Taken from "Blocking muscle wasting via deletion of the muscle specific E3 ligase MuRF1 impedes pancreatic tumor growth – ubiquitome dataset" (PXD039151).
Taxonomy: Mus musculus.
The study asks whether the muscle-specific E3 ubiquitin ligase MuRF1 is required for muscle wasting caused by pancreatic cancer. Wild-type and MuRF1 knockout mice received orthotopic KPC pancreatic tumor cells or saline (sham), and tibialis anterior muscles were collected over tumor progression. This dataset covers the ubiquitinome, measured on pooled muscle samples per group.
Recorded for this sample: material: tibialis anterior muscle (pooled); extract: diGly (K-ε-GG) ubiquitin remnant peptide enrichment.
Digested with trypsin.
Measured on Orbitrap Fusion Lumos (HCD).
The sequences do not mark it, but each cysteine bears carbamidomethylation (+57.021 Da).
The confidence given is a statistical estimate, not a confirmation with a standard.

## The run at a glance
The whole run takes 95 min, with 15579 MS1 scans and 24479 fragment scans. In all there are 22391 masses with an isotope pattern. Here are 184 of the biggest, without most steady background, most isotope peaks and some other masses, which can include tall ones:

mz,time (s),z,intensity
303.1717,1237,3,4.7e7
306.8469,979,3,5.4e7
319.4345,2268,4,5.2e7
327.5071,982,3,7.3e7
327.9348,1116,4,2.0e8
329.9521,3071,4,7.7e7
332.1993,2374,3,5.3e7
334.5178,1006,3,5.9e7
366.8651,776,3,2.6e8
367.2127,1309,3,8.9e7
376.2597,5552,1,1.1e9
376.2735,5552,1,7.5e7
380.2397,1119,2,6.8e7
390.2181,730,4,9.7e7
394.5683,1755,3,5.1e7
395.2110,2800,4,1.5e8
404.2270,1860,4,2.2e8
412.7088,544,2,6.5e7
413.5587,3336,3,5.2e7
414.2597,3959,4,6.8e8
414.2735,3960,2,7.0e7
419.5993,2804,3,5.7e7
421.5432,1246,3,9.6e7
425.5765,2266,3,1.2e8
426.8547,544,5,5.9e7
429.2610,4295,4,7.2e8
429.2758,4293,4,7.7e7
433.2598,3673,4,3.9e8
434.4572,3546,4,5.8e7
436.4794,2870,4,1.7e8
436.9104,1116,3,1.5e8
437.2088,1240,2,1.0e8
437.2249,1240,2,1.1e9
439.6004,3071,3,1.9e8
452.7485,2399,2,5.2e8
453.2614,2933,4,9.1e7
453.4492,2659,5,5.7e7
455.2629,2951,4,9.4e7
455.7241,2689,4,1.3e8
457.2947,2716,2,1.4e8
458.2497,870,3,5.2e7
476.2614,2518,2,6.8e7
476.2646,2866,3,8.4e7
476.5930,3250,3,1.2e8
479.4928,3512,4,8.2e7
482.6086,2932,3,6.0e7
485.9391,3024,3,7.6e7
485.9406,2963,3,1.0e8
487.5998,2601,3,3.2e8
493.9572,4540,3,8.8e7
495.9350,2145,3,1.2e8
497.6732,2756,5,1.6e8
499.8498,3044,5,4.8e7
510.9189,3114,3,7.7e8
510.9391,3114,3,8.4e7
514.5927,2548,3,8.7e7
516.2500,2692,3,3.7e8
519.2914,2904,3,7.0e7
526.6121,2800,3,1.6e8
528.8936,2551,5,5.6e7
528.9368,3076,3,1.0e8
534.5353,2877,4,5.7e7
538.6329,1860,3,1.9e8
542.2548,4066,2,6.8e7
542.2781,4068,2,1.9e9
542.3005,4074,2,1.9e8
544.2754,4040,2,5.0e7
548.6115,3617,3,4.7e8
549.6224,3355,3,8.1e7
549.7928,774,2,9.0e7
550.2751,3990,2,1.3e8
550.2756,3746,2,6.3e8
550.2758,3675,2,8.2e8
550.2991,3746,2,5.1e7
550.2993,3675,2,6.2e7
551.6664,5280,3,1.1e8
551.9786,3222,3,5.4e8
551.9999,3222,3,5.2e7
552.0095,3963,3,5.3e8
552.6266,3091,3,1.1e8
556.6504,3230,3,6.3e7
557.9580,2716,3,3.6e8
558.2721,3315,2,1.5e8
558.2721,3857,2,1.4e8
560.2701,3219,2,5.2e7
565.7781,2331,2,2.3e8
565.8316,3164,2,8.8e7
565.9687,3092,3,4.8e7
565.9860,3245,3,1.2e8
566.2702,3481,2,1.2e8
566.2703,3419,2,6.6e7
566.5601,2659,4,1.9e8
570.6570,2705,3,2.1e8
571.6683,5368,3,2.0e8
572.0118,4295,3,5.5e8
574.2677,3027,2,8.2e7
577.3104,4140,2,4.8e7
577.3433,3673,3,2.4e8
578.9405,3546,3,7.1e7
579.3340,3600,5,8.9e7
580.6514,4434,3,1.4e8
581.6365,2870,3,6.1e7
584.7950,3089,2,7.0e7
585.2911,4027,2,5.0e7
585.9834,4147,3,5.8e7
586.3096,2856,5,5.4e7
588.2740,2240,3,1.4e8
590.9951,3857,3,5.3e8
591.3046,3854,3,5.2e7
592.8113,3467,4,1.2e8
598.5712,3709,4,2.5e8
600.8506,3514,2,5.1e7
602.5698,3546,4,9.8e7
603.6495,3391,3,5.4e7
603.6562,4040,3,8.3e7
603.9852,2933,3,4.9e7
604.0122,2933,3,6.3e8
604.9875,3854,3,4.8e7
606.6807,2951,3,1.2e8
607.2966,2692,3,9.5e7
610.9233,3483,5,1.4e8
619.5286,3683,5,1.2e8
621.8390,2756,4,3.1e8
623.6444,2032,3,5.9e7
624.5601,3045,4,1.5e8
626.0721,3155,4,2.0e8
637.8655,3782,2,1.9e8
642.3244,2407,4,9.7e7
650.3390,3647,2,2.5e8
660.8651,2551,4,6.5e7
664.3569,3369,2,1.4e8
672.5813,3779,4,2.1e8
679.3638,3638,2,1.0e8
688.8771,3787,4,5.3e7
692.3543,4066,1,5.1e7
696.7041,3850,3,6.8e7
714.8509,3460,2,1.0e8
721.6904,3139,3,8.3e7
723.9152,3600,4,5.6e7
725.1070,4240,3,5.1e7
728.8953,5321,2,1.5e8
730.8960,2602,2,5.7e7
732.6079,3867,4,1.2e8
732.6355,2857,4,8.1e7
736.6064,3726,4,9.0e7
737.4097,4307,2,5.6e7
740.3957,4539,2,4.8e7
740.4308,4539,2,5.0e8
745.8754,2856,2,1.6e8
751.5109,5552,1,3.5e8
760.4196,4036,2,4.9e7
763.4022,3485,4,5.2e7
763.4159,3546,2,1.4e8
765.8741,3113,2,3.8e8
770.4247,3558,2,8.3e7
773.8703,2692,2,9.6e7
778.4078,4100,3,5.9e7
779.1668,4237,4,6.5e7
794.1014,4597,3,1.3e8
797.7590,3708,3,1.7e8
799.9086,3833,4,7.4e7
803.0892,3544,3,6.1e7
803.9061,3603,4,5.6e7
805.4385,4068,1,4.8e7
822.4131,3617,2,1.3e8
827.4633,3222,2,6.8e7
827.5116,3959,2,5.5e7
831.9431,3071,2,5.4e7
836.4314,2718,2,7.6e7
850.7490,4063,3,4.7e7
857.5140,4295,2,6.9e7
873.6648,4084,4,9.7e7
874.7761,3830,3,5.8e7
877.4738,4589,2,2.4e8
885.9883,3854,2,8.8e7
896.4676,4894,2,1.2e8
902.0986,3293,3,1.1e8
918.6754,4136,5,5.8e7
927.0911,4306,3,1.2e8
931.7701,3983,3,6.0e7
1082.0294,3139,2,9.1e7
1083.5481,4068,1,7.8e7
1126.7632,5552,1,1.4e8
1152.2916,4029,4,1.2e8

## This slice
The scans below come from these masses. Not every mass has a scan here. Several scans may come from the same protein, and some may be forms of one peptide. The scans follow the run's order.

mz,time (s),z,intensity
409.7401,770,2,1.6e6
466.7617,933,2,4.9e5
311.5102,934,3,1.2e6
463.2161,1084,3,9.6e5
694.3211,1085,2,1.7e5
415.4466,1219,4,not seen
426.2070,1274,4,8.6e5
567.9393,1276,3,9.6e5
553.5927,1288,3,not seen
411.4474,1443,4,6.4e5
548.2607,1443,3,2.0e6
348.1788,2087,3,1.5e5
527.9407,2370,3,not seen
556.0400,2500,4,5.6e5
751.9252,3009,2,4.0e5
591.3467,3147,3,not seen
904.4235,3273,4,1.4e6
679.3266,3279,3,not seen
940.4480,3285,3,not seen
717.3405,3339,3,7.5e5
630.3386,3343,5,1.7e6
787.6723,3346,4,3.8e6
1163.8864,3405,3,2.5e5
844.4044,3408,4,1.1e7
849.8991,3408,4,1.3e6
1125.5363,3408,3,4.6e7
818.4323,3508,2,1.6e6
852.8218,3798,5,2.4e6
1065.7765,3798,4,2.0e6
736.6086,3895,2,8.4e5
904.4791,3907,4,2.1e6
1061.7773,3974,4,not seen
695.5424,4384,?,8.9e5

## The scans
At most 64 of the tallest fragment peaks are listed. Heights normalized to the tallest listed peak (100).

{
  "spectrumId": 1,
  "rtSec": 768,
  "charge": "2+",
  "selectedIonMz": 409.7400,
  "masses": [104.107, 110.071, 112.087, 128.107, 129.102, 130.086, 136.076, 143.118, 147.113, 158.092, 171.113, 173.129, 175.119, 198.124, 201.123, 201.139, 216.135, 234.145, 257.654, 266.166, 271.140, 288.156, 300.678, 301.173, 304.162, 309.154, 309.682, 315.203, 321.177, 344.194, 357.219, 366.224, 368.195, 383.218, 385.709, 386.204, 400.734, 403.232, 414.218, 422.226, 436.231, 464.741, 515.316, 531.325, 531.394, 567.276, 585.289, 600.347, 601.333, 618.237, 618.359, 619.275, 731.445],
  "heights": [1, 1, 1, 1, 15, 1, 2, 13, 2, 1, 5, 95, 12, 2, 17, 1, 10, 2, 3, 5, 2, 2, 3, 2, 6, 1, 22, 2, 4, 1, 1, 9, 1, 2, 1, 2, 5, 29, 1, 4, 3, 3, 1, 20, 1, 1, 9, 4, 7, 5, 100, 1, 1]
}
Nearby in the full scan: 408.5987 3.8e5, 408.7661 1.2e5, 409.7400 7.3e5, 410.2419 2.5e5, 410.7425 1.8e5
Fragment ions:
175.119,y1 +R
304.162,y2 +E
403.232,y3 +V
531.325,y4 +K
266.166,y4++
618.359,y5 +S
309.682,y5++
731.445,y6 +L
366.224,y6++
201.123,b2 +SL
288.156,b3 +S
515.316,b5 +KV
158.092,y1-NH3
386.204,y3-NH3
257.654,y4-NH3++
600.347,y5-H2O
601.333,y5-NH3
300.678,y5-H2O++
357.219,y6-H2O++
173.129,a2
400.734,p-H2O++
198.124,int(SK-H2O)
216.135,int(SK)
315.203,int(SKV)
112.087,imm. R-NH3
What it could be:
1. SLSKVER	0.99

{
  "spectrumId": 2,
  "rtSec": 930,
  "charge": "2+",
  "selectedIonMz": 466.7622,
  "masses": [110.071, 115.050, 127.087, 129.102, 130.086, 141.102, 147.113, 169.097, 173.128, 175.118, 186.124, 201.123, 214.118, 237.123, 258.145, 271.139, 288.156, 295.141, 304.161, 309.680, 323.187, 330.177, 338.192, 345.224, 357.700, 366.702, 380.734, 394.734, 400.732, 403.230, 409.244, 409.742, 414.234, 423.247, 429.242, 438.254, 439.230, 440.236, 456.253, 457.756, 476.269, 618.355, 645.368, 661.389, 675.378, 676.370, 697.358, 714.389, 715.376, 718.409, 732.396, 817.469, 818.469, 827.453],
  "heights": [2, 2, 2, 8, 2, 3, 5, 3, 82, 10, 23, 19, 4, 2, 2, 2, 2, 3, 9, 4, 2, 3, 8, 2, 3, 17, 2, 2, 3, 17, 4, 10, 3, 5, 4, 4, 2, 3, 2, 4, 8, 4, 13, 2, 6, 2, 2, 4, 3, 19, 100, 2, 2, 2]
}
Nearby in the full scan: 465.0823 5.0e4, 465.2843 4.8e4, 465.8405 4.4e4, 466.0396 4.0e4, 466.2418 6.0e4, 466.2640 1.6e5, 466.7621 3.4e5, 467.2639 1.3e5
Relative to scan 1, the neutral mass is about 114.04 Da heavier. Recurring here: that scan's b2, b3, y1, y2 and y3. Moved by the same mass, divided by the ion's charge: that scan's y4 to 645.368, y4++ to 323.187, y5 to 732.396, y5++ to 366.702, y6++ to 423.247.
Fragment ions:
175.118,y1 +R
304.161,y2 +E
403.230,y3 +V
645.368,y4 +K(gg)
323.187,y4++
732.396,y5 +S
366.702,y5++
423.247,y6++ +L
201.123,b2 +SL
288.156,b3 +S
714.389,y5-H2O
715.376,y5-NH3
357.700,y5-H2O++
414.234,y6-H2O++
173.128,a2
457.756,p-H2O++
330.177,int(SK(gg))
429.242,int(SK(gg)V)
What it could be:
1. SLSK(gg)VER	0.99

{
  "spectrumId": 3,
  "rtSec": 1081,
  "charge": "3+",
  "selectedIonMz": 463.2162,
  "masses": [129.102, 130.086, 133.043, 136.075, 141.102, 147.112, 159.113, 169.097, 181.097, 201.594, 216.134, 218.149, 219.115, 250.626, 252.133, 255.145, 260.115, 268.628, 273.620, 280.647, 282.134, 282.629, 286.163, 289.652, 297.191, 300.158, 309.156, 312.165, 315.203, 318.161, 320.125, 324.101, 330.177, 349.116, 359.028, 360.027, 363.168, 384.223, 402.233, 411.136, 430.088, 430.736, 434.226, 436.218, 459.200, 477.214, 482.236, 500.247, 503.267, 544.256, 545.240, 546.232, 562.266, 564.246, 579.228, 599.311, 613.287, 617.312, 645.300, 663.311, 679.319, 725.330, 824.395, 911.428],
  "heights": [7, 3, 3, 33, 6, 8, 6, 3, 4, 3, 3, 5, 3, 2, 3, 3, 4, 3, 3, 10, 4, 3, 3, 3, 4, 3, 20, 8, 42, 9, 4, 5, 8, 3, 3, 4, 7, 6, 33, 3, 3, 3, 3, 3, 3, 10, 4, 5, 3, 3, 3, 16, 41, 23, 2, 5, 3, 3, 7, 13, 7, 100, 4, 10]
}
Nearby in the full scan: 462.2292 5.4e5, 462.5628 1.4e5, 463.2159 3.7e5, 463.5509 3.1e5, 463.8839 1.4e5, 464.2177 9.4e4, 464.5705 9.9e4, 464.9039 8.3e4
Fragment ions:
147.112,y1 +K
218.149,y2 +A
315.203,y3 +P
402.233,y4 +S
562.266,y5 +C
725.330,y6 +Y
363.168,y6++
824.395,y7 +V
911.428,y8 +S
330.177,b2 +K(gg)S
477.214,b3 +M(ox)
564.246,b4 +S
282.629,b4++
663.311,b5 +V
129.102,y1-H2O
130.086,y1-NH3
297.191,y3-H2O
384.223,y4-H2O
544.256,y5-H2O
545.240,y5-NH3
312.165,b2-H2O
459.200,b3-H2O
500.247,b4-CH4SO
546.232,b4-H2O
273.620,b4-H2O++
599.311,b5-CH4SO
645.300,b5-H2O
141.102,int(PA-CO)
169.097,int(PA)
324.101,int(YC)
411.136,int(YCS)
133.043,imm. C(cam)
136.075,imm. Y
What it could be:
1. K(gg)SM(ox)SVYCSPAK	0.99

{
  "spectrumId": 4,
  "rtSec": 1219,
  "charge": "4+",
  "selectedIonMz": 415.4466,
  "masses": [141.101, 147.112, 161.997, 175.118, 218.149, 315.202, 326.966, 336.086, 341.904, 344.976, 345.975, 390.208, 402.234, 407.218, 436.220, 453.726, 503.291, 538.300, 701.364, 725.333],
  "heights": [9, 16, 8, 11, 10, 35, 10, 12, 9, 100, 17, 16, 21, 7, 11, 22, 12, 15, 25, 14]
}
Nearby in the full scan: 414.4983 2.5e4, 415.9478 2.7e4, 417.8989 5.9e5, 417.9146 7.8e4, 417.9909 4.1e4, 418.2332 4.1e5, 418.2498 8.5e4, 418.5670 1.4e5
Compared with scan 3, this peptide measures about 271.13 Da heavier. Recurring here: that scan's y1, y2, y3, y4 and y6.
Fragment ions:
147.112,y1 +K
218.149,y2 +A
315.202,y3 +P
402.234,y4 +S
725.333,y6 +YC
What it could be:
1. DRK(gg)SM(ox)SVYCSPAK	0.90

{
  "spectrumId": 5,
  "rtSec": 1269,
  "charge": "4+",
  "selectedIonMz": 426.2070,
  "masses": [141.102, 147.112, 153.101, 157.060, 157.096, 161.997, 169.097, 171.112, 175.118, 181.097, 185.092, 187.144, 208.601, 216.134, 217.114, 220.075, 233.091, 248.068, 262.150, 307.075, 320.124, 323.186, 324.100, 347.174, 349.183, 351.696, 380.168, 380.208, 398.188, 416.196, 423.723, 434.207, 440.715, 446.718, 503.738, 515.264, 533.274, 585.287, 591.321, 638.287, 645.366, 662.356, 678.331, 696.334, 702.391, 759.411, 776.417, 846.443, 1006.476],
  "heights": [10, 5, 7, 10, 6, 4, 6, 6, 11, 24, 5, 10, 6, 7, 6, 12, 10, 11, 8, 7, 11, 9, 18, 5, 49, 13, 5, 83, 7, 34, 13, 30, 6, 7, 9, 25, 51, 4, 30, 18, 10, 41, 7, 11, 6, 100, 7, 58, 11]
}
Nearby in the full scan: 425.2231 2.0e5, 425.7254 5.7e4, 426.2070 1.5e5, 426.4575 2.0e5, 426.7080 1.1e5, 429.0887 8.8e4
Fragment ions:
175.118,y1 +R
262.150,y2 +S
349.183,y3 +S
591.321,y4 +K(gg)
662.356,y5 +A
759.411,y6 +P
380.208,y6++
846.443,y7 +S
423.723,y7++
1006.476,y8 +C
503.738,y8++
678.331,y11++ +SVY
216.134,b2 +KS
347.174,b3 +M
434.207,b4 +S
533.274,b5 +V
696.334,b6 +Y
416.196,b4-H2O
208.601,b4-H2O++
515.264,b5-H2O
141.102,int(PA-CO)
157.096,int(SP-CO)
169.097,int(PA)
185.092,int(SP)
220.075,int(CS-CO)
248.068,int(CS)
324.100,int(YC)
What it could be:
1. KSMSVYCSPAK(gg)SSR	0.99

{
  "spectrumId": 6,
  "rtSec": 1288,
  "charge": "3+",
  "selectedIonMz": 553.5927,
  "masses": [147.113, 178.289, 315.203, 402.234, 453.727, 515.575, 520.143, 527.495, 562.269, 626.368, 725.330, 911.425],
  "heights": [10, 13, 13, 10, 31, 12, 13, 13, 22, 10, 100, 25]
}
Same neutral mass as scan 4, at another charge. Shared peaks include scan 4's y1, y3, y4 and y6.
Fragment ions:
147.113,y1 +K
315.203,y3 +PA
402.234,y4 +S
562.269,y5 +C
725.330,y6 +Y
911.425,y8 +SV
What it could be:
1. DRK(gg)SM(ox)SVYCSPAK	0.99

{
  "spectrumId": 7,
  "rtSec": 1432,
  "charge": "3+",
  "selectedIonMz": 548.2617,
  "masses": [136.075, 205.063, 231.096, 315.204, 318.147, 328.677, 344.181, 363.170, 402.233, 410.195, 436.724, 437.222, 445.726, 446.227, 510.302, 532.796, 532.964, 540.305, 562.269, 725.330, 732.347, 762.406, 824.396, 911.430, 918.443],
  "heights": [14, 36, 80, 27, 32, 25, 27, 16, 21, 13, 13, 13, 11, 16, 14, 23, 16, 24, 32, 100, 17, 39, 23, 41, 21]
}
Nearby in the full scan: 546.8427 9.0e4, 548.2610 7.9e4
Relative to scan 6, the neutral mass is about 15.99 Da lighter. Shared peaks include that scan's y3, y4, y5, y6 and y8.
Fragment ions:
315.204,y3 +PAK
402.233,y4 +S
562.269,y5 +C
725.330,y6 +Y
363.170,y6++
824.396,y7 +V
911.430,y8 +S
732.347,b5
410.195,b6++ +S
918.443,b7 +V
318.147,int(MSV)
136.075,imm. Y
What it could be:
1. DRK(gg)SMSVYCSPAK	0.99

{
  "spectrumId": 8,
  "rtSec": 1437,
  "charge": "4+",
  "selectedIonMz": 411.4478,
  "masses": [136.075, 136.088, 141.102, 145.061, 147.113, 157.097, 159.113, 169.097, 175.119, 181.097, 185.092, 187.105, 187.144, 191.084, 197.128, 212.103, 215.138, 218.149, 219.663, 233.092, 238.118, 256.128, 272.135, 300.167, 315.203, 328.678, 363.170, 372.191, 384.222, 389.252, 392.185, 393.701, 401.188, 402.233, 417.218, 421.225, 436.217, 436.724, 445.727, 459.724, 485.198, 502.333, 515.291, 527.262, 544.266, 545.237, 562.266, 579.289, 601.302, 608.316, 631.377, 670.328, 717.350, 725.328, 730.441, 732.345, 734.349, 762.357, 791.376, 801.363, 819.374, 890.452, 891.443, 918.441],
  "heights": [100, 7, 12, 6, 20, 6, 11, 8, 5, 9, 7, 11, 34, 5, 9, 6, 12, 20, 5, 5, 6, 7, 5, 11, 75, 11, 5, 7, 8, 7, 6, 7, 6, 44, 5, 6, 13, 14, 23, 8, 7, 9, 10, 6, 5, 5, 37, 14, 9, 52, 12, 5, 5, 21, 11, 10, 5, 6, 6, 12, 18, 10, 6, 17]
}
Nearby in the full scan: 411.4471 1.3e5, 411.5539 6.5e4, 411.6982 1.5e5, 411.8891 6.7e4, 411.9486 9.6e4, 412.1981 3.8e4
Same neutral mass as scan 7, in a different charge state and at about the same time. Recurring here: that scan's b5, b7, y3, y4, y5, y6 and y6++.
Fragment ions:
147.113,y1 +K
218.149,y2 +A
315.203,y3 +P
402.233,y4 +S
562.266,y5 +C
725.328,y6 +Y
363.170,y6++
272.135,b2 +DR
601.302,b4 +K(gg)S
732.345,b5 +M
819.374,b6 +S
918.441,b7 +V
459.724,b7++
384.222,y4-H2O
545.237,y5-NH3
801.363,b6-H2O
401.188,b6-H2O++
791.376,a6
890.452,a7
141.102,int(PA-CO)
157.097,int(SP-CO)
159.113,int(SV-CO)
169.097,int(PA)
185.092,int(SP)
187.105,int(SV)
238.118,int(SPA-H2O)
256.128,int(SPA)
136.075,imm. Y
What it could be:
1. DRK(gg)SMSVYCSPAK	0.99

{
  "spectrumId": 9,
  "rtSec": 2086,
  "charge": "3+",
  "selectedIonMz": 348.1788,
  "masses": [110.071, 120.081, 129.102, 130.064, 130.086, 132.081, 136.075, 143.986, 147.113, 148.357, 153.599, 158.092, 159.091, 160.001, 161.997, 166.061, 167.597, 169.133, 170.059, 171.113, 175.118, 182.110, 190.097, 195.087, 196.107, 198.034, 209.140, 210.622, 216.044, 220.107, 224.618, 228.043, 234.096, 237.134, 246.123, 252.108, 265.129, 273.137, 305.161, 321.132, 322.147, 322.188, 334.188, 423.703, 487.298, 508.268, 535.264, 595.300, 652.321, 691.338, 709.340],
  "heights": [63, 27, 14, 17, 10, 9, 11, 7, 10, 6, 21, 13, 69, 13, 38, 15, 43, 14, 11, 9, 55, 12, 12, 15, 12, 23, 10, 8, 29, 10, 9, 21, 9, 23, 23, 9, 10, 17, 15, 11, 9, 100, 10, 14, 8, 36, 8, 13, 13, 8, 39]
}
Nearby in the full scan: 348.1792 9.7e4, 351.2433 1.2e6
Fragment ions:
175.118,y1 +R
322.188,y2 +F
508.268,y3 +W
595.300,y4 +S
652.321,y5 +G
709.340,y6 +G
423.703,y7++ +H
334.188,b3 +PVH
167.597,b3++
196.107,b4++ +G
224.618,b5++ +G
535.264,b6 +S
158.092,y1-NH3
305.161,y2-NH3
246.123,y3-NH3++
691.338,y6-H2O
169.133,a2
195.087,int(HG)
209.140,int(VH-CO)
237.134,int(VH)
252.108,int(HGG)
110.071,imm. H
120.081,imm. F
159.091,imm. W
What it could be:
1. PVHGGSWFR	0.99

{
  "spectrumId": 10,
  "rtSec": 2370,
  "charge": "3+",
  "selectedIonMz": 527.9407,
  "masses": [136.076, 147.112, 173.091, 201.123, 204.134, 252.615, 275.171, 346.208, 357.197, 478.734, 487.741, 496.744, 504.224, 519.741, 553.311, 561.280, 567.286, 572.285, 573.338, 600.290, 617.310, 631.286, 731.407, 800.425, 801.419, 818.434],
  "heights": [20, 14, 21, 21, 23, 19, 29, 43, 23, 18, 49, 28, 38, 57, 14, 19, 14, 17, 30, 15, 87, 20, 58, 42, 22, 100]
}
Fragment ions:
147.112,y1 +K
204.134,y2 +G
275.171,y3 +A
346.208,y4 +A
573.338,y6 +NI
731.407,y8 +GT
818.434,y9 +S
504.224,b3 +K(gg)NM(ox)
252.615,b3++
617.310,b4 +L
357.197,y8-H2O++
800.425,y9-H2O
553.311,b4-CH4SO
What it could be:
1. K(gg)NM(ox)LFSGTNIAAGK	0.99

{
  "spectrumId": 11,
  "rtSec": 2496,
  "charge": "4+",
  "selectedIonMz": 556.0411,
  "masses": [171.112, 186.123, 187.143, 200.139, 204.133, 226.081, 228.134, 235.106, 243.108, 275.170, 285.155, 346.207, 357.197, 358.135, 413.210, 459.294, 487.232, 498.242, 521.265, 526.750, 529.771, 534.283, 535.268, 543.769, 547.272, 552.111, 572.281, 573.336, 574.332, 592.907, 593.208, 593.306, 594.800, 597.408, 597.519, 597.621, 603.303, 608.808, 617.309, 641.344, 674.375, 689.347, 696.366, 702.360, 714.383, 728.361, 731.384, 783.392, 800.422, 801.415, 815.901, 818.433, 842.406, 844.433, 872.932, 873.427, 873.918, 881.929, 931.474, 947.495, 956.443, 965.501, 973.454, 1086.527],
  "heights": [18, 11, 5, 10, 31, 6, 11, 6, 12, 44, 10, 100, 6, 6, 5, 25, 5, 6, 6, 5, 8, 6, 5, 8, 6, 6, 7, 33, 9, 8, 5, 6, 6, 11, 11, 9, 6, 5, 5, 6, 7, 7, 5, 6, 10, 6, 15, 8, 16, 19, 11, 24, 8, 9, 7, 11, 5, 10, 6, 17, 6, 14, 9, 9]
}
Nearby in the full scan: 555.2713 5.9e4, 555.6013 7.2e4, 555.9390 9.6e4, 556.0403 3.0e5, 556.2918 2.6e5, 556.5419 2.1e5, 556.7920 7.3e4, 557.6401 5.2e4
Compared with scan 10, the neutral mass is about 639.34 Da heavier. Recurring here: that scan's y2, y3, y4, y6 and y9. Moved by the same mass, divided by the ion's charge: scan 10's b3++ to 572.281 (b9++ here).
Fragment ions:
204.133,y2 +GK
275.170,y3 +A
346.207,y4 +A
459.294,y5 +I
573.336,y6 +N
674.375,y7 +T
818.433,y9 +SG
965.501,y10 +F
171.112,b2 +AV
285.155,b3 +N
413.210,b4 +Q
572.281,b9++
702.360,b11++ +LF
881.929,b15++
186.123,y2-H2O
714.383,y8-NH3
357.197,y8-H2O++
800.422,y9-H2O
801.415,y9-NH3
947.495,y10-H2O
498.242,b8-NH3++
815.901,b14-H2O++
200.139,int(NI-CO)
228.134,int(NI)
235.106,int(FS)
243.108,int(NQ)
358.135,int(NQD)
What it could be:
1. AVNQDK(gg)KNMLFSGTNIAAGK	0.55
2. AVNQDKK(gg)NMLFSGTNIAAGK	0.45

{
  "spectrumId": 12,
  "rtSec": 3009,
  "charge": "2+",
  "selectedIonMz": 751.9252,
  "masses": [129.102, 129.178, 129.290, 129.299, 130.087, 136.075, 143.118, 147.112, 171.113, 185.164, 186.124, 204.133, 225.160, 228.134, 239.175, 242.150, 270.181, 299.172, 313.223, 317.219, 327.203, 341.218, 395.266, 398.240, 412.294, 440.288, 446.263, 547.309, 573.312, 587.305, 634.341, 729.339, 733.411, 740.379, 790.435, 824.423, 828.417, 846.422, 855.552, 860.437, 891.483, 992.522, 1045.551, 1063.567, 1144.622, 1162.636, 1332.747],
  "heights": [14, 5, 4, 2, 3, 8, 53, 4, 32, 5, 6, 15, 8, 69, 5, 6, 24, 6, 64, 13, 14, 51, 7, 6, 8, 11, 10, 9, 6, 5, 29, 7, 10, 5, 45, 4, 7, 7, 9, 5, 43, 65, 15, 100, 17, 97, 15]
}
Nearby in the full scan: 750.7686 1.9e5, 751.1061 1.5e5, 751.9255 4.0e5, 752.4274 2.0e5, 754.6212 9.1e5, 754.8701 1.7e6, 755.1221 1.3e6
Fragment ions:
147.112,y1 +K
204.133,y2 +G
317.219,y3 +I
446.263,y4 +E
547.309,y5 +T
634.341,y6 +S
733.411,y7 +V
790.435,y8 +G
891.483,y9 +T
992.522,y10 +T
1063.567,y11 +A
1162.636,y12 +V
1332.747,y14 +GI
171.113,b2 +AV
228.134,b3 +G
341.218,b4 +I
440.288,b5 +V
129.102,y1-H2O
130.087,y1-NH3
186.124,y2-H2O
1045.551,y11-H2O
1144.622,y12-H2O
573.312,y12-NH3++
143.118,a2
313.223,a4
412.294,a5
270.181,int(VGI)
What it could be:
1. AVGIVATTGVSTEIGK	0.99

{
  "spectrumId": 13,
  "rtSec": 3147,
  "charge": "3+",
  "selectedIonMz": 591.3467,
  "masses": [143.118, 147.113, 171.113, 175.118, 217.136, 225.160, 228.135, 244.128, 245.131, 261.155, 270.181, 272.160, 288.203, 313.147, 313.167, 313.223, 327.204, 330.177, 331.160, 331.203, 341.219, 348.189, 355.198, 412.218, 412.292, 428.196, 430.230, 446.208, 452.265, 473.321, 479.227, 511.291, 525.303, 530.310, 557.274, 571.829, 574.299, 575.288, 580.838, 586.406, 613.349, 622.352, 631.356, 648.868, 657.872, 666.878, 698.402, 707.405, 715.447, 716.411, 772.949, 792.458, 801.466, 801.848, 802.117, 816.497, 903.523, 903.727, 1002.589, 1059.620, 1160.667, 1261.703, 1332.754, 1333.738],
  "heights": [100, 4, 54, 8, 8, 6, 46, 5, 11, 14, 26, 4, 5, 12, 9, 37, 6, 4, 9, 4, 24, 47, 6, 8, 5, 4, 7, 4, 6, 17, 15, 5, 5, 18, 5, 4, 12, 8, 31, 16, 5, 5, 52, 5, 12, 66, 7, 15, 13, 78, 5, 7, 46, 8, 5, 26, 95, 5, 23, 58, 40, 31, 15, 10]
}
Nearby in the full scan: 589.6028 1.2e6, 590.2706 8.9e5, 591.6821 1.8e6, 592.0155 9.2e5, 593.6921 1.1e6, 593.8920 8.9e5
Relative to scan 12, this peptide measures about 269.18 Da heavier. The peaks in common include that scan's b2, b3 and b4. Moved by the same mass: scan 12's y2 to 473.321 (y4 here), y3 to 586.406 (y5 here), y4 to 715.447 (y6 here), y5 to 816.497 (y7 here), y6 to 903.523 (y8 here).
Fragment ions:
175.118,y1 +R
288.203,y2 +I
473.321,y4 +GK
586.406,y5 +I
715.447,y6 +E
816.497,y7 +T
903.523,y8 +S
452.265,y8++
1002.589,y9 +V
1059.620,y10 +G
530.310,y10++
1160.667,y11 +T
580.838,y11++
1261.703,y12 +T
631.356,y12++
1332.754,y13 +A
666.878,y13++
716.411,y14++ +V
772.949,y15++ +I
801.466,y16++ +G
171.113,b2 +AV
228.135,b3 +G
341.219,b4 +I
571.829,y11-H2O++
622.352,y12-H2O++
657.872,y13-H2O++
707.405,y14-H2O++
792.458,y16-H2O++
143.118,a2
313.223,a4
244.128,int(GVS)
270.181,int(VGI)
272.160,int(VAT)
331.160,int(ATTG)
412.292,int(IGKI)
What it could be:
1. AVGIVATTGVSTEIGKIR	0.99

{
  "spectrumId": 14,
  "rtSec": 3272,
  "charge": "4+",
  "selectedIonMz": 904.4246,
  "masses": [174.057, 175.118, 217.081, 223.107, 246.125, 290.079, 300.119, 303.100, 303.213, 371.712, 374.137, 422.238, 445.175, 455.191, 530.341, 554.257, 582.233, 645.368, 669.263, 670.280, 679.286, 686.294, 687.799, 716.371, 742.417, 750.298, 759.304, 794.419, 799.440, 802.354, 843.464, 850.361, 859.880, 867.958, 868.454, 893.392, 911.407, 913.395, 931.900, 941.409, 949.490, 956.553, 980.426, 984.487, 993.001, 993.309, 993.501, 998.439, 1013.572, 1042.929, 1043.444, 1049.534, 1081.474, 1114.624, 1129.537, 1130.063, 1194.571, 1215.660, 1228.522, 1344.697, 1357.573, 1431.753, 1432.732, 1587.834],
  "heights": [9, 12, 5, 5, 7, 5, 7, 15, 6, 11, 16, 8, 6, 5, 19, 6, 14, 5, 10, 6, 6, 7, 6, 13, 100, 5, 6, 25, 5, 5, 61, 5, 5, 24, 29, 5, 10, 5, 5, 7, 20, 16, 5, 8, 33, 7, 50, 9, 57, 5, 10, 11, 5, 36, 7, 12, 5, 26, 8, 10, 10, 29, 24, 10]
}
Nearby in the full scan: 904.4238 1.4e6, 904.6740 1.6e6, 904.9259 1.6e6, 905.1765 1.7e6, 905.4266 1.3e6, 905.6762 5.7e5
Fragment ions:
175.118,y1 +R
303.213,y2 +K
530.341,y4 +QV
645.368,y5 +D
742.417,y6 +P
371.712,y6++
843.464,y7 +T
422.238,y7++
956.553,y8 +L
1013.572,y9 +G
1114.624,y10 +T
1215.660,y11 +T
1344.697,y12 +E
1431.753,y13 +S
716.371,y13++
1587.834,y15 +GV
794.419,y15++
867.958,y16++ +F
949.490,y17++ +Y
993.001,y18++ +S
1049.534,y19++ +L
1129.537,y20++ +C
174.057,b1 +(ac)-M
303.100,b2 +E
374.137,b3 +A
445.175,b4 +A
582.233,b5 +H
669.263,b6 +S
911.407,b7 +K(gg)
998.439,b8 +S
1228.522,b10 +TE
1357.573,b11 +E
679.286,b11++
759.304,b12++ +C
1042.929,b17++
984.487,y18-NH3++
893.392,b7-H2O
980.426,b8-H2O
1081.474,b9-H2O
670.280,b11-H2O++
750.298,b12-H2O++
850.361,b14-H2O++
931.900,b15-H2O++
217.081,int(SE)
290.079,int(EC)
455.191,int(SYFG)
868.454,y16++ isotope
993.501,y18++ isotope
What it could be:
1. (ac)-MEAAHSK(gg)STEECLSYFGVSETTGLTPDQVKR	0.99

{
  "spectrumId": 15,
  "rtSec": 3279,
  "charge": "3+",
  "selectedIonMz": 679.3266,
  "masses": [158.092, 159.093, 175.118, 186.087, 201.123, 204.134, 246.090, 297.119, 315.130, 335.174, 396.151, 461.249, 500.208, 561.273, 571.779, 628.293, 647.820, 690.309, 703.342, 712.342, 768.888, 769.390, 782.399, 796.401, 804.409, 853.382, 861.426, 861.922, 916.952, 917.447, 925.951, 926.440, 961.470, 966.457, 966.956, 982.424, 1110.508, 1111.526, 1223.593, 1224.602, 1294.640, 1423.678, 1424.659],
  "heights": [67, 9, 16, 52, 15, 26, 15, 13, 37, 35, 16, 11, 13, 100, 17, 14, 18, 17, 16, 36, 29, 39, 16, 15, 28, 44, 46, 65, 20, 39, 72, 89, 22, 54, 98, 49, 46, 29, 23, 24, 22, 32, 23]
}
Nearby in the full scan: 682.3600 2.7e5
Fragment ions:
204.134,y2 +GK
335.174,y3 +M
561.273,y5 +PE
690.309,y6 +E
853.382,y7 +Y
982.424,y8 +E
1110.508,y9 +K
1223.593,y10 +L
1294.640,y11 +A
647.820,y11++
1423.678,y12 +E
712.342,y12++
768.888,y13++ +I
804.409,y14++ +A
861.426,y15++ +N
925.951,y16++ +E
961.470,y17++ +A
186.087,b2 +NA
315.130,b3 +E
500.208,b5 +NA
926.440,b9
703.342,y12-H2O++
916.952,y16-H2O++
917.447,y16-NH3++
297.119,b3-H2O
158.092,a2
159.093,a2 isotope
769.390,y13++ isotope
861.922,y15++ isotope
1224.602,y10 isotope
What it could be:
1. NAENAIEALKEYEPEMGK	0.99

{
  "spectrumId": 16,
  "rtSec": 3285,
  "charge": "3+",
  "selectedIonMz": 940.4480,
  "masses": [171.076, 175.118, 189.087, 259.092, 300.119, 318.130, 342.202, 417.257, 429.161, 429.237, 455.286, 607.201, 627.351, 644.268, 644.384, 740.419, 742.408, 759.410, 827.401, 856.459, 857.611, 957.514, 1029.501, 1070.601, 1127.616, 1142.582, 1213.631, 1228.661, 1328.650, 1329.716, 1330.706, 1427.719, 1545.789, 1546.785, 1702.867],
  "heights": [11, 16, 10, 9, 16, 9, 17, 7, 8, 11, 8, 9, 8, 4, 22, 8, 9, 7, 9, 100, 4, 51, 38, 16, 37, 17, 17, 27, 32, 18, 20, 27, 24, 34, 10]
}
Fragment ions:
175.118,y1 +R
417.257,y2 +K(gg)
644.384,y4 +QV
759.410,y5 +D
856.459,y6 +P
957.514,y7 +T
1070.601,y8 +L
1127.616,y9 +G
1228.661,y10 +T
1329.716,y11 +T
1545.789,y13 +SE
189.087,b2 +ST
318.130,b3 +E
607.201,b5 +EC
627.351,y4-NH3
171.076,b2-H2O
300.119,b3-H2O
429.161,b4-H2O
259.092,int(EE)
1546.785,y13 isotope
What it could be:
1. STEECLSYFGVSETTGLTPDQVK(gg)R picked at isotope +1	0.99

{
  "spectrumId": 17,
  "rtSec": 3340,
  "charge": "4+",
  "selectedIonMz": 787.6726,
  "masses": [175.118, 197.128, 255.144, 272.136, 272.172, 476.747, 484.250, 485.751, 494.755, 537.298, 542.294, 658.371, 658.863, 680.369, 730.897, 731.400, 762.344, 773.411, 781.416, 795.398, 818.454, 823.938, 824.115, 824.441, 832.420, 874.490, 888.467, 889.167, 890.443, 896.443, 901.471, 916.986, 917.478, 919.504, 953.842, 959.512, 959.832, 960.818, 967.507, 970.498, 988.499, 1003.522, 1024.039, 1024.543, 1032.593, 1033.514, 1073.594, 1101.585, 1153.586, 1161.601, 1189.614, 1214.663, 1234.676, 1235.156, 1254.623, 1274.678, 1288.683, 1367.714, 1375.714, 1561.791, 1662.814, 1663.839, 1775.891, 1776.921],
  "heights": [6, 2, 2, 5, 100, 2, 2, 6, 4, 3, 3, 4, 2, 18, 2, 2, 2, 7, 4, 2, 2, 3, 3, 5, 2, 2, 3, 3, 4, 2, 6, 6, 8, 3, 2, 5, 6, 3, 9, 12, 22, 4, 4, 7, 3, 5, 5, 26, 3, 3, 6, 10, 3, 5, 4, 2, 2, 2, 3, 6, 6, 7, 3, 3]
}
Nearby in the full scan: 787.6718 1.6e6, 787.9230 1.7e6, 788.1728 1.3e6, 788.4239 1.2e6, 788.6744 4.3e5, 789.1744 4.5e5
Fragment ions:
175.118,y1 +R
272.172,y2 +P
484.250,y4 +PD
680.369,y6 +PV
795.398,y7 +D
896.443,y8 +T
1033.514,y9 +H
1161.601,y10 +K
1274.678,y11 +I
730.897,y13++ +SV
823.938,y15++ +SV
888.467,y16++ +E
916.986,y17++ +G
967.507,y18++ +T
1024.039,y19++ +L
773.411,b7
901.471,b8 +Q
988.499,b9 +S
494.755,b9++
1101.585,b10 +I
1214.663,b11 +L
658.371,b12++ +T
959.512,b27+++
255.144,y2-NH3
542.294,b5-NH3
970.498,b9-H2O
485.751,b9-H2O++
1073.594,a10
197.128,int(PV)
731.400,y13++ isotope
824.441,y15++ isotope
1024.543,y19++ isotope
What it could be:
1. STTLRVDQSILTGESVSVIKHTDPVPDPR	0.99

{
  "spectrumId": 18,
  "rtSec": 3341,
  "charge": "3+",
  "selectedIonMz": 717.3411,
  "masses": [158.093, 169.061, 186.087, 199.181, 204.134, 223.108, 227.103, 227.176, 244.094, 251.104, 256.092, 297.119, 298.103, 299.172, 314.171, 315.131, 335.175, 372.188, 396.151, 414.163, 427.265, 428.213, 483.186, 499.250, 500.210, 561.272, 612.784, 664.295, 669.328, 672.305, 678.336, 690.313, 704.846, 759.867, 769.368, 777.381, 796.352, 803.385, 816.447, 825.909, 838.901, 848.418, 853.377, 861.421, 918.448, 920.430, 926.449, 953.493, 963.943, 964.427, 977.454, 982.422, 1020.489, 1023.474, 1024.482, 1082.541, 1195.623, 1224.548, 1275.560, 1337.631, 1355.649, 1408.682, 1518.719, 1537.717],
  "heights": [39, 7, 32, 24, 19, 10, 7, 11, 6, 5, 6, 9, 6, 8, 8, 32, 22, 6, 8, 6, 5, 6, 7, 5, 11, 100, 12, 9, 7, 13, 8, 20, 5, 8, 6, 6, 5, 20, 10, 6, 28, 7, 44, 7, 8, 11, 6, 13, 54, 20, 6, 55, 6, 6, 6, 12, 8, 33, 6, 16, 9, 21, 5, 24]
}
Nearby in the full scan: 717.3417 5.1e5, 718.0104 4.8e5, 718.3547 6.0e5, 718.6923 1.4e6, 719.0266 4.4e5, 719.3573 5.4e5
Against scan 15, this peptide measures about 114.04 Da heavier. Recurring here: that scan's b5, b9, y2, y3, y5, y6, y7 and y8. Shifted by that mass, divided by the ion's charge: scan 15's y9 to 1224.548, y10 to 1337.631, y11 to 1408.682, y11++ to 704.846, y12 to 1537.717.
Fragment ions:
204.134,y2 +GK
335.175,y3 +M
561.272,y5 +PE
690.313,y6 +E
853.377,y7 +Y
982.422,y8 +E
1224.548,y9 +K(gg)
612.784,y9++
1337.631,y10 +L
669.328,y10++
1408.682,y11 +A
704.846,y11++
1537.717,y12 +E
769.368,y12++
825.909,y13++ +I
861.421,y14++ +A
918.448,y15++ +N
186.087,b2 +NA
315.131,b3 +E
500.210,b5 +NA
926.449,b9
672.305,y6-H2O
169.061,b2-NH3
297.119,b3-H2O
298.103,b3-NH3
483.186,b5-NH3
796.352,b8-NH3
158.093,a2
227.103,int(EP)
244.094,int(EN)
299.172,int(NAI)
314.171,int(AIE)
372.188,int(K(gg)E)
427.265,int(ALK(gg))
428.213,int(ENAI)
664.295,int(K(gg)EYE)
What it could be:
1. NAENAIEALK(gg)EYEPEMGK	0.99

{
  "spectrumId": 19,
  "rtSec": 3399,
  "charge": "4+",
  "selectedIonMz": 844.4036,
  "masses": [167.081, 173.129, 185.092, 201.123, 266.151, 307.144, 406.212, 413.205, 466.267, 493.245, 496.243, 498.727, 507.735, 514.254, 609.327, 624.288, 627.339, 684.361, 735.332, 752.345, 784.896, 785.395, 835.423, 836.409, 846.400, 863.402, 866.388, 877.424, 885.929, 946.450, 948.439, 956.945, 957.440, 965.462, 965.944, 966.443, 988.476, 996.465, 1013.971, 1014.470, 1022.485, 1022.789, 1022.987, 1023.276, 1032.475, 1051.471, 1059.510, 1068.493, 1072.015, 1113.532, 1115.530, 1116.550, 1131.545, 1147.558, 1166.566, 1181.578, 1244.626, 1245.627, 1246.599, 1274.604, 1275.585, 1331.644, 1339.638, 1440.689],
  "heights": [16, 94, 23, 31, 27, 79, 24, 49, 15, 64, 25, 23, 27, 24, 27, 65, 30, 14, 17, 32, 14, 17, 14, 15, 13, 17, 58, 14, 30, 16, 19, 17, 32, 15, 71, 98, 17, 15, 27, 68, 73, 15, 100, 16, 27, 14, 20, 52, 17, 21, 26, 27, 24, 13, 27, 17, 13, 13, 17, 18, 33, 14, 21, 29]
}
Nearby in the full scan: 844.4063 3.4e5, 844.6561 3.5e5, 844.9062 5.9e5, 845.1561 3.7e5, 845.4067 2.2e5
Fragment ions:
307.144,y2 +CK
406.212,y3 +V
493.245,y4 +S
624.288,y5 +M
752.345,y6 +Q
866.388,y7 +N
1068.493,y9 +TT
1181.578,y10 +L
1339.638,y12 +GT
1440.689,y13 +T
784.896,y14++ +K
885.929,y16++ +SD
965.944,y17++ +C
1022.485,y18++ +I
1072.015,y19++ +V
1115.530,y20++ +S
201.123,b2 +SL
1331.644,b13
1051.471,y9-NH3
956.945,y17-H2O++
957.440,y17-NH3++
1013.971,y18-NH3++
466.267,b5-H2O
1246.599,b24-NH3++
173.129,a2
167.081,int(PS-H2O)
185.092,int(PS)
413.205,int(PSVE)
514.254,int(PSVET)
627.339,int(PSVETL)
785.395,y14++ isotope
966.443,y17++ isotope
1022.987,y18++ isotope
What it could be:
1. SLPSVETLGCTSVICSDKTGTLTTNQMSVCK	0.99

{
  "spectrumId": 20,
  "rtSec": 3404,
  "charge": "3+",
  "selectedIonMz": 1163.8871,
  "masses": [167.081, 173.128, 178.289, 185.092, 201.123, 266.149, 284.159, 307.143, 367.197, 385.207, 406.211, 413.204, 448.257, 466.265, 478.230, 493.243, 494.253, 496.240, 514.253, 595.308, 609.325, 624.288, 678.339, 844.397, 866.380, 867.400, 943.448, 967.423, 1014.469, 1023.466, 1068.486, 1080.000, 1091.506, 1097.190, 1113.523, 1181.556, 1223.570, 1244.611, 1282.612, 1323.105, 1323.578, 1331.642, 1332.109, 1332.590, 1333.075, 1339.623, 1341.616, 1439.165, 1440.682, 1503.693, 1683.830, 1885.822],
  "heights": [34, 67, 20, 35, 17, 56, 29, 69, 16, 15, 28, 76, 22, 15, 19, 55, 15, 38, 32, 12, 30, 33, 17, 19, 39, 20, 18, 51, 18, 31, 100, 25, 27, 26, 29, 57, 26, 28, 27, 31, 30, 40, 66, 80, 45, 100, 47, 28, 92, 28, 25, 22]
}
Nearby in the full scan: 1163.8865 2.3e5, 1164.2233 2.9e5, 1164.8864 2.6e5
Fragment ions:
307.143,y2 +CK
406.211,y3 +V
493.243,y4 +S
624.288,y5 +M
866.380,y7 +NQ
967.423,y8 +T
1068.486,y9 +T
1181.556,y10 +L
1282.612,y11 +T
1339.623,y12 +G
1440.682,y13 +T
201.123,b2 +SL
385.207,b4 +PS
1331.642,b13
1323.105,y23-NH3++
367.197,b4-H2O
466.265,b5-H2O
595.308,b6-H2O
173.128,a2
167.081,int(PS-H2O)
185.092,int(PS)
266.149,int(PSV-H2O)
284.159,int(PSV)
413.204,int(PSVE)
514.253,int(PSVET)
What it could be:
1. SLPSVETLGCTSVICSDK(gg)TGTLTTNQMSVCK picked at isotope +1	0.90

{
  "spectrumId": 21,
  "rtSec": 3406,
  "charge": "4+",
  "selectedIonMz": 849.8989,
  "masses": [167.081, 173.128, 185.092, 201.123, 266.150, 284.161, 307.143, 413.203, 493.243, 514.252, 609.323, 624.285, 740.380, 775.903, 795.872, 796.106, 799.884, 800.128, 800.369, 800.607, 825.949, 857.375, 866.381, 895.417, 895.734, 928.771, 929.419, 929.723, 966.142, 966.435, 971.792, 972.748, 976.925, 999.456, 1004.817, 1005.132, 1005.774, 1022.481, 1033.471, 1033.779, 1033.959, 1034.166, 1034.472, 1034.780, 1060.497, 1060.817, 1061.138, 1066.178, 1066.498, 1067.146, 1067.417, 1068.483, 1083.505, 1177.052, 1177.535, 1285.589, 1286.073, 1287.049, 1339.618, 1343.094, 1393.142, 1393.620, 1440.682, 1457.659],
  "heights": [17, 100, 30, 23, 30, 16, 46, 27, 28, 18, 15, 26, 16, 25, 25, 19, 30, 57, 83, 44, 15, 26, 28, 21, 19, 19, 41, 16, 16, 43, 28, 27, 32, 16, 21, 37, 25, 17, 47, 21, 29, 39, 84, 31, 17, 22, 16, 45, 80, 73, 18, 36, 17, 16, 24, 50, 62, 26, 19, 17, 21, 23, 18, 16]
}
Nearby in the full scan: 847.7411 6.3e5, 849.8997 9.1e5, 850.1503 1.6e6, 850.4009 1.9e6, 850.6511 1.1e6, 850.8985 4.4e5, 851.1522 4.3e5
Against scan 19, the neutral mass is about 21.98 Da heavier. Shared peaks include that scan's b2, y2, y4, y5, y7, y9, y12 and y13. Shifted by that mass, divided by the ion's charge: scan 19's y17++ to 976.925, y18++ to 1033.471.
Fragment ions:
307.143,y2 +CK
493.243,y4 +SV
624.285,y5 +M
866.381,y7 +NQ
1068.483,y9 +TT
1339.618,y12 +GTL
1440.682,y13 +T
976.925,y17++
1033.471,y18++ +I
1177.052,y21++ +TSV
1285.589,y23++ +GC
857.375,y23+++
928.771,y25+++ +TL
971.792,y26+++ +E
1004.817,y27+++ +V
1066.178,y29+++ +PS
201.123,b2 +SL
173.128,a2
266.150,int(PSV-H2O)
284.161,int(PSV)
413.203,int(PSVE)
514.252,int(PSVET)
What it could be:
1. SLPSVETLGCTSVICSDKTGTLTTNQMSVCK and a sodium ion in place of a proton (+21.982 Da), position not fixed by the fragments	0.90

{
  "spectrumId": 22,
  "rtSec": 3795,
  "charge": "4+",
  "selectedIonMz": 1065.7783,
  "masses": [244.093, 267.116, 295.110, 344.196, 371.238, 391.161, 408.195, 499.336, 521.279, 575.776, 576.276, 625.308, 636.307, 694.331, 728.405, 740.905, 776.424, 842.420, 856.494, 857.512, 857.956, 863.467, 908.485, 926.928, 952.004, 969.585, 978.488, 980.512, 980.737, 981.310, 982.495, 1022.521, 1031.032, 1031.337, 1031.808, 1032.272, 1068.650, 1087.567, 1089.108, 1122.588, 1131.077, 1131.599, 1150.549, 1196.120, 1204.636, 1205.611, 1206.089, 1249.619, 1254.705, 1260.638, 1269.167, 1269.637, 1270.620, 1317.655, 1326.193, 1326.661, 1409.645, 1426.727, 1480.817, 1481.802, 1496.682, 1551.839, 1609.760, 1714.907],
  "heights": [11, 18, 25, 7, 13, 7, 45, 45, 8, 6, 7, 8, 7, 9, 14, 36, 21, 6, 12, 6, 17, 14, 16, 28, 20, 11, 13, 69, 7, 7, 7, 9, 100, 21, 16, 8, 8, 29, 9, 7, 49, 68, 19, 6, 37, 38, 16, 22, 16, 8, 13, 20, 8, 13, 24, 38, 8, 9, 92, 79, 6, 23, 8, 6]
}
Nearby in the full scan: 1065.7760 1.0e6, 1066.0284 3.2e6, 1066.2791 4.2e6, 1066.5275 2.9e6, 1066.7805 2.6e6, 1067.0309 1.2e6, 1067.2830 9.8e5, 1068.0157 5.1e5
Fragment ions:
371.238,y3 +PVR
499.336,y4 +K
728.405,y6 +ND
856.494,y7 +K
969.585,y8 +L
1068.650,y9 +V
1254.705,y11 +GE
1480.817,y13 +PE
740.905,y13++
1551.839,y14 +A
776.424,y14++
1714.907,y15 +Y
857.956,y15++
908.485,y16++ +T
952.004,y17++ +S
980.512,y18++ +G
1031.032,y19++ +T
1087.567,y20++ +I
1131.077,y21++ +S
1204.636,y22++ +F
1269.167,y23++ +E
1326.193,y24++ +N
295.110,b2 +M(ox)F
408.195,b3 +I
521.279,b4 +I
636.307,b5 +D
863.467,b7 +KV
978.488,b8 +D
1150.549,b10 +GD
575.776,b10++
1249.619,b11 +V
625.308,b11++
1409.645,b12 +C
1496.682,b13 +S
1609.760,b14 +L
926.928,b16++ +NE
1022.521,y19-NH3++
1122.588,y21-NH3++
1196.120,y22-NH3++
1260.638,y23-NH3++
1317.655,y24-NH3++
344.196,b3-CH4SO
267.116,a2
244.093,int(NE)
391.161,int(NEF)
576.276,b10++ isotope
What it could be:
1. M(ox)FIIDKVDGDVCSLNEFSITGSTYAPEGEVLKNDKPVR	0.99

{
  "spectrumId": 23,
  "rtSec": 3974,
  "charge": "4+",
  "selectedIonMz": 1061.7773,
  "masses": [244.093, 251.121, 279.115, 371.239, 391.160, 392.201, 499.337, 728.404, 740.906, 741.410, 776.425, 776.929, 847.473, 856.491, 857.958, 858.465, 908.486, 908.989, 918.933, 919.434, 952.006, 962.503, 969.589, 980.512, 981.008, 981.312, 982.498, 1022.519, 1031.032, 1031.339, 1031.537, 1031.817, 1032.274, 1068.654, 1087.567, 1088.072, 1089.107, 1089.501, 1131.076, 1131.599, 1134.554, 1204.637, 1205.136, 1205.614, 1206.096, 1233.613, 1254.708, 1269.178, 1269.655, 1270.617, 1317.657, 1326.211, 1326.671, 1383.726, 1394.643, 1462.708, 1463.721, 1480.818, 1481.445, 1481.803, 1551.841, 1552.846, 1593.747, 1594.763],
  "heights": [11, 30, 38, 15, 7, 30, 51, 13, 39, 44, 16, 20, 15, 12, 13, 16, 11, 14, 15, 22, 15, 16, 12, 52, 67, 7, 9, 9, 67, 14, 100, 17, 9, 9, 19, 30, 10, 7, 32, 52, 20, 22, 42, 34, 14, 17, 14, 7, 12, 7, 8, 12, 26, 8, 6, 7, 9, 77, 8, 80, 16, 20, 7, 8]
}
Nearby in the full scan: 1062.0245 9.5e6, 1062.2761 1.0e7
Compared with scan 22, this peptide measures about 16.00 Da lighter. Shared peaks include that scan's y15++, y16++, y17++, y18++, y19++, y20++, y21++ and y22++. Shifted by that mass: scan 22's b3 to 392.201, b7 to 847.473, b8 to 962.503, b10 to 1134.554, b11 to 1233.613.
Fragment ions:
371.239,y3 +PVR
499.337,y4 +K
728.404,y6 +ND
856.491,y7 +K
969.589,y8 +L
1068.654,y9 +V
1254.708,y11 +GE
1480.818,y13 +PE
740.906,y13++
1551.841,y14 +A
776.425,y14++
857.958,y15++ +Y
908.486,y16++ +T
952.006,y17++ +S
980.512,y18++ +G
1031.032,y19++ +T
1087.567,y20++ +I
1131.076,y21++ +S
1204.637,y22++ +F
279.115,b2 +MF
392.201,b3 +I
847.473,b7
962.503,b8 +D
1134.554,b10 +GD
1233.613,b11 +V
1593.747,b14 +CSL
918.933,b16++ +NE
1022.519,y19-NH3++
1317.657,y24-NH3++
251.121,a2
1205.614,a11
244.093,int(NE)
391.160,int(NEF)
741.410,y13++ isotope
776.929,y14++ isotope
858.465,y15++ isotope
908.989,y16++ isotope
919.434,b16++ isotope
981.008,y18++ isotope
1031.537,y19++ isotope
1088.072,y20++ isotope
1205.136,y22++ isotope
1552.846,y14 isotope
1594.763,b14 isotope
What it could be:
1. MFIIDKVDGDVCSLNEFSITGSTYAPEGEVLKNDKPVR	0.99

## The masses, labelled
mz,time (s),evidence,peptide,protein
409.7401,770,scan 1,SLSKVER,Atp2a1 (or a close relative)
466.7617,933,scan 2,SLSK(gg)VER,Atp2a1 (or a close relative)
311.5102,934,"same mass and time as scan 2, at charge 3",SLSK(gg)VER,Atp2a1 (or a close relative)
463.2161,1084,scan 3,K(gg)SM(ox)SVYCSPAK,Atp2a1
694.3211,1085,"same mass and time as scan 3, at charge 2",K(gg)SM(ox)SVYCSPAK,Atp2a1
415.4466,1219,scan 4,DRK(gg)SM(ox)SVYCSPAK,Atp2a1
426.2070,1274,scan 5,KSMSVYCSPAK(gg)SSR,Atp2a1
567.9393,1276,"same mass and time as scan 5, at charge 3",KSMSVYCSPAK(gg)SSR,Atp2a1
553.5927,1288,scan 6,DRK(gg)SM(ox)SVYCSPAK,Atp2a1
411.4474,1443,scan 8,DRK(gg)SMSVYCSPAK,Atp2a1
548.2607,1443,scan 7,DRK(gg)SMSVYCSPAK,Atp2a1
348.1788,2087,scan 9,PVHGGSWFR,Atp2a1
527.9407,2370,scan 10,K(gg)NM(ox)LFSGTNIAAGK,Atp2a1 (or a close relative)
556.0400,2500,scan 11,AVNQDK(gg)KNMLFSGTNIAAGK (site uncertain),Atp2a1 (or a close relative)
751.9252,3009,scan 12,AVGIVATTGVSTEIGK,Atp2a1
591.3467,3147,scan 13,AVGIVATTGVSTEIGKIR,Atp2a1
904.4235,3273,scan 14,(ac)-MEAAHSK(gg)STEECLSYFGVSETTGLTPDQVKR,Atp2a1
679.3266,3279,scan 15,NAENAIEALKEYEPEMGK,Atp2a1 (or a close relative)
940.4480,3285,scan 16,STEECLSYFGVSETTGLTPDQVK(gg)R picked at isotope +1,Atp2a1
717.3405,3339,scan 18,NAENAIEALK(gg)EYEPEMGK,Atp2a1 (or a close relative)
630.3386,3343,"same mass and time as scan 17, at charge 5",STTLRVDQSILTGESVSVIKHTDPVPDPR,Atp2a1 (or a close relative)
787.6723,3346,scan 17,STTLRVDQSILTGESVSVIKHTDPVPDPR,Atp2a1 (or a close relative)
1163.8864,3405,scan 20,SLPSVETLGCTSVICSDK(gg)TGTLTTNQMSVCK picked at isotope +1,Atp2a1
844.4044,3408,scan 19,SLPSVETLGCTSVICSDKTGTLTTNQMSVCK,Atp2a1
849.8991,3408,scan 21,SLPSVETLGCTSVICSDKTGTLTTNQMSVCK with a sodium ion in place of a proton (+21.982 Da) (unlocalised),Atp2a1
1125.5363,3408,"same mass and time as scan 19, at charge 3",SLPSVETLGCTSVICSDKTGTLTTNQMSVCK,Atp2a1
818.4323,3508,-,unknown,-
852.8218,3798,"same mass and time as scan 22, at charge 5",M(ox)FIIDKVDGDVCSLNEFSITGSTYAPEGEVLKNDKPVR,Atp2a1
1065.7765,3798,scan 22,M(ox)FIIDKVDGDVCSLNEFSITGSTYAPEGEVLKNDKPVR,Atp2a1
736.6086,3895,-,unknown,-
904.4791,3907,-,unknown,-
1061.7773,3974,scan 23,MFIIDKVDGDVCSLNEFSITGSTYAPEGEVLKNDKPVR,Atp2a1
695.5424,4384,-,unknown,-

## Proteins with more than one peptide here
- Scans 1, 2, 3, 4, 5, 6, 7, 8, 9, 10, 11, 12, 13, 14, 15, 16, 17, 18, 19, 20, 21, 22 and 23: 15 peptides of Sarcoplasmic/endoplasmic reticulum calcium ATPase 1 (Atp2a1, Q8R429). These scans cover residues 1-31, 111-128, 170-236, 282-290, 335-403, 461-467 and 490-505 of its 994 residues. 5 of the peptides could also come from a close relative.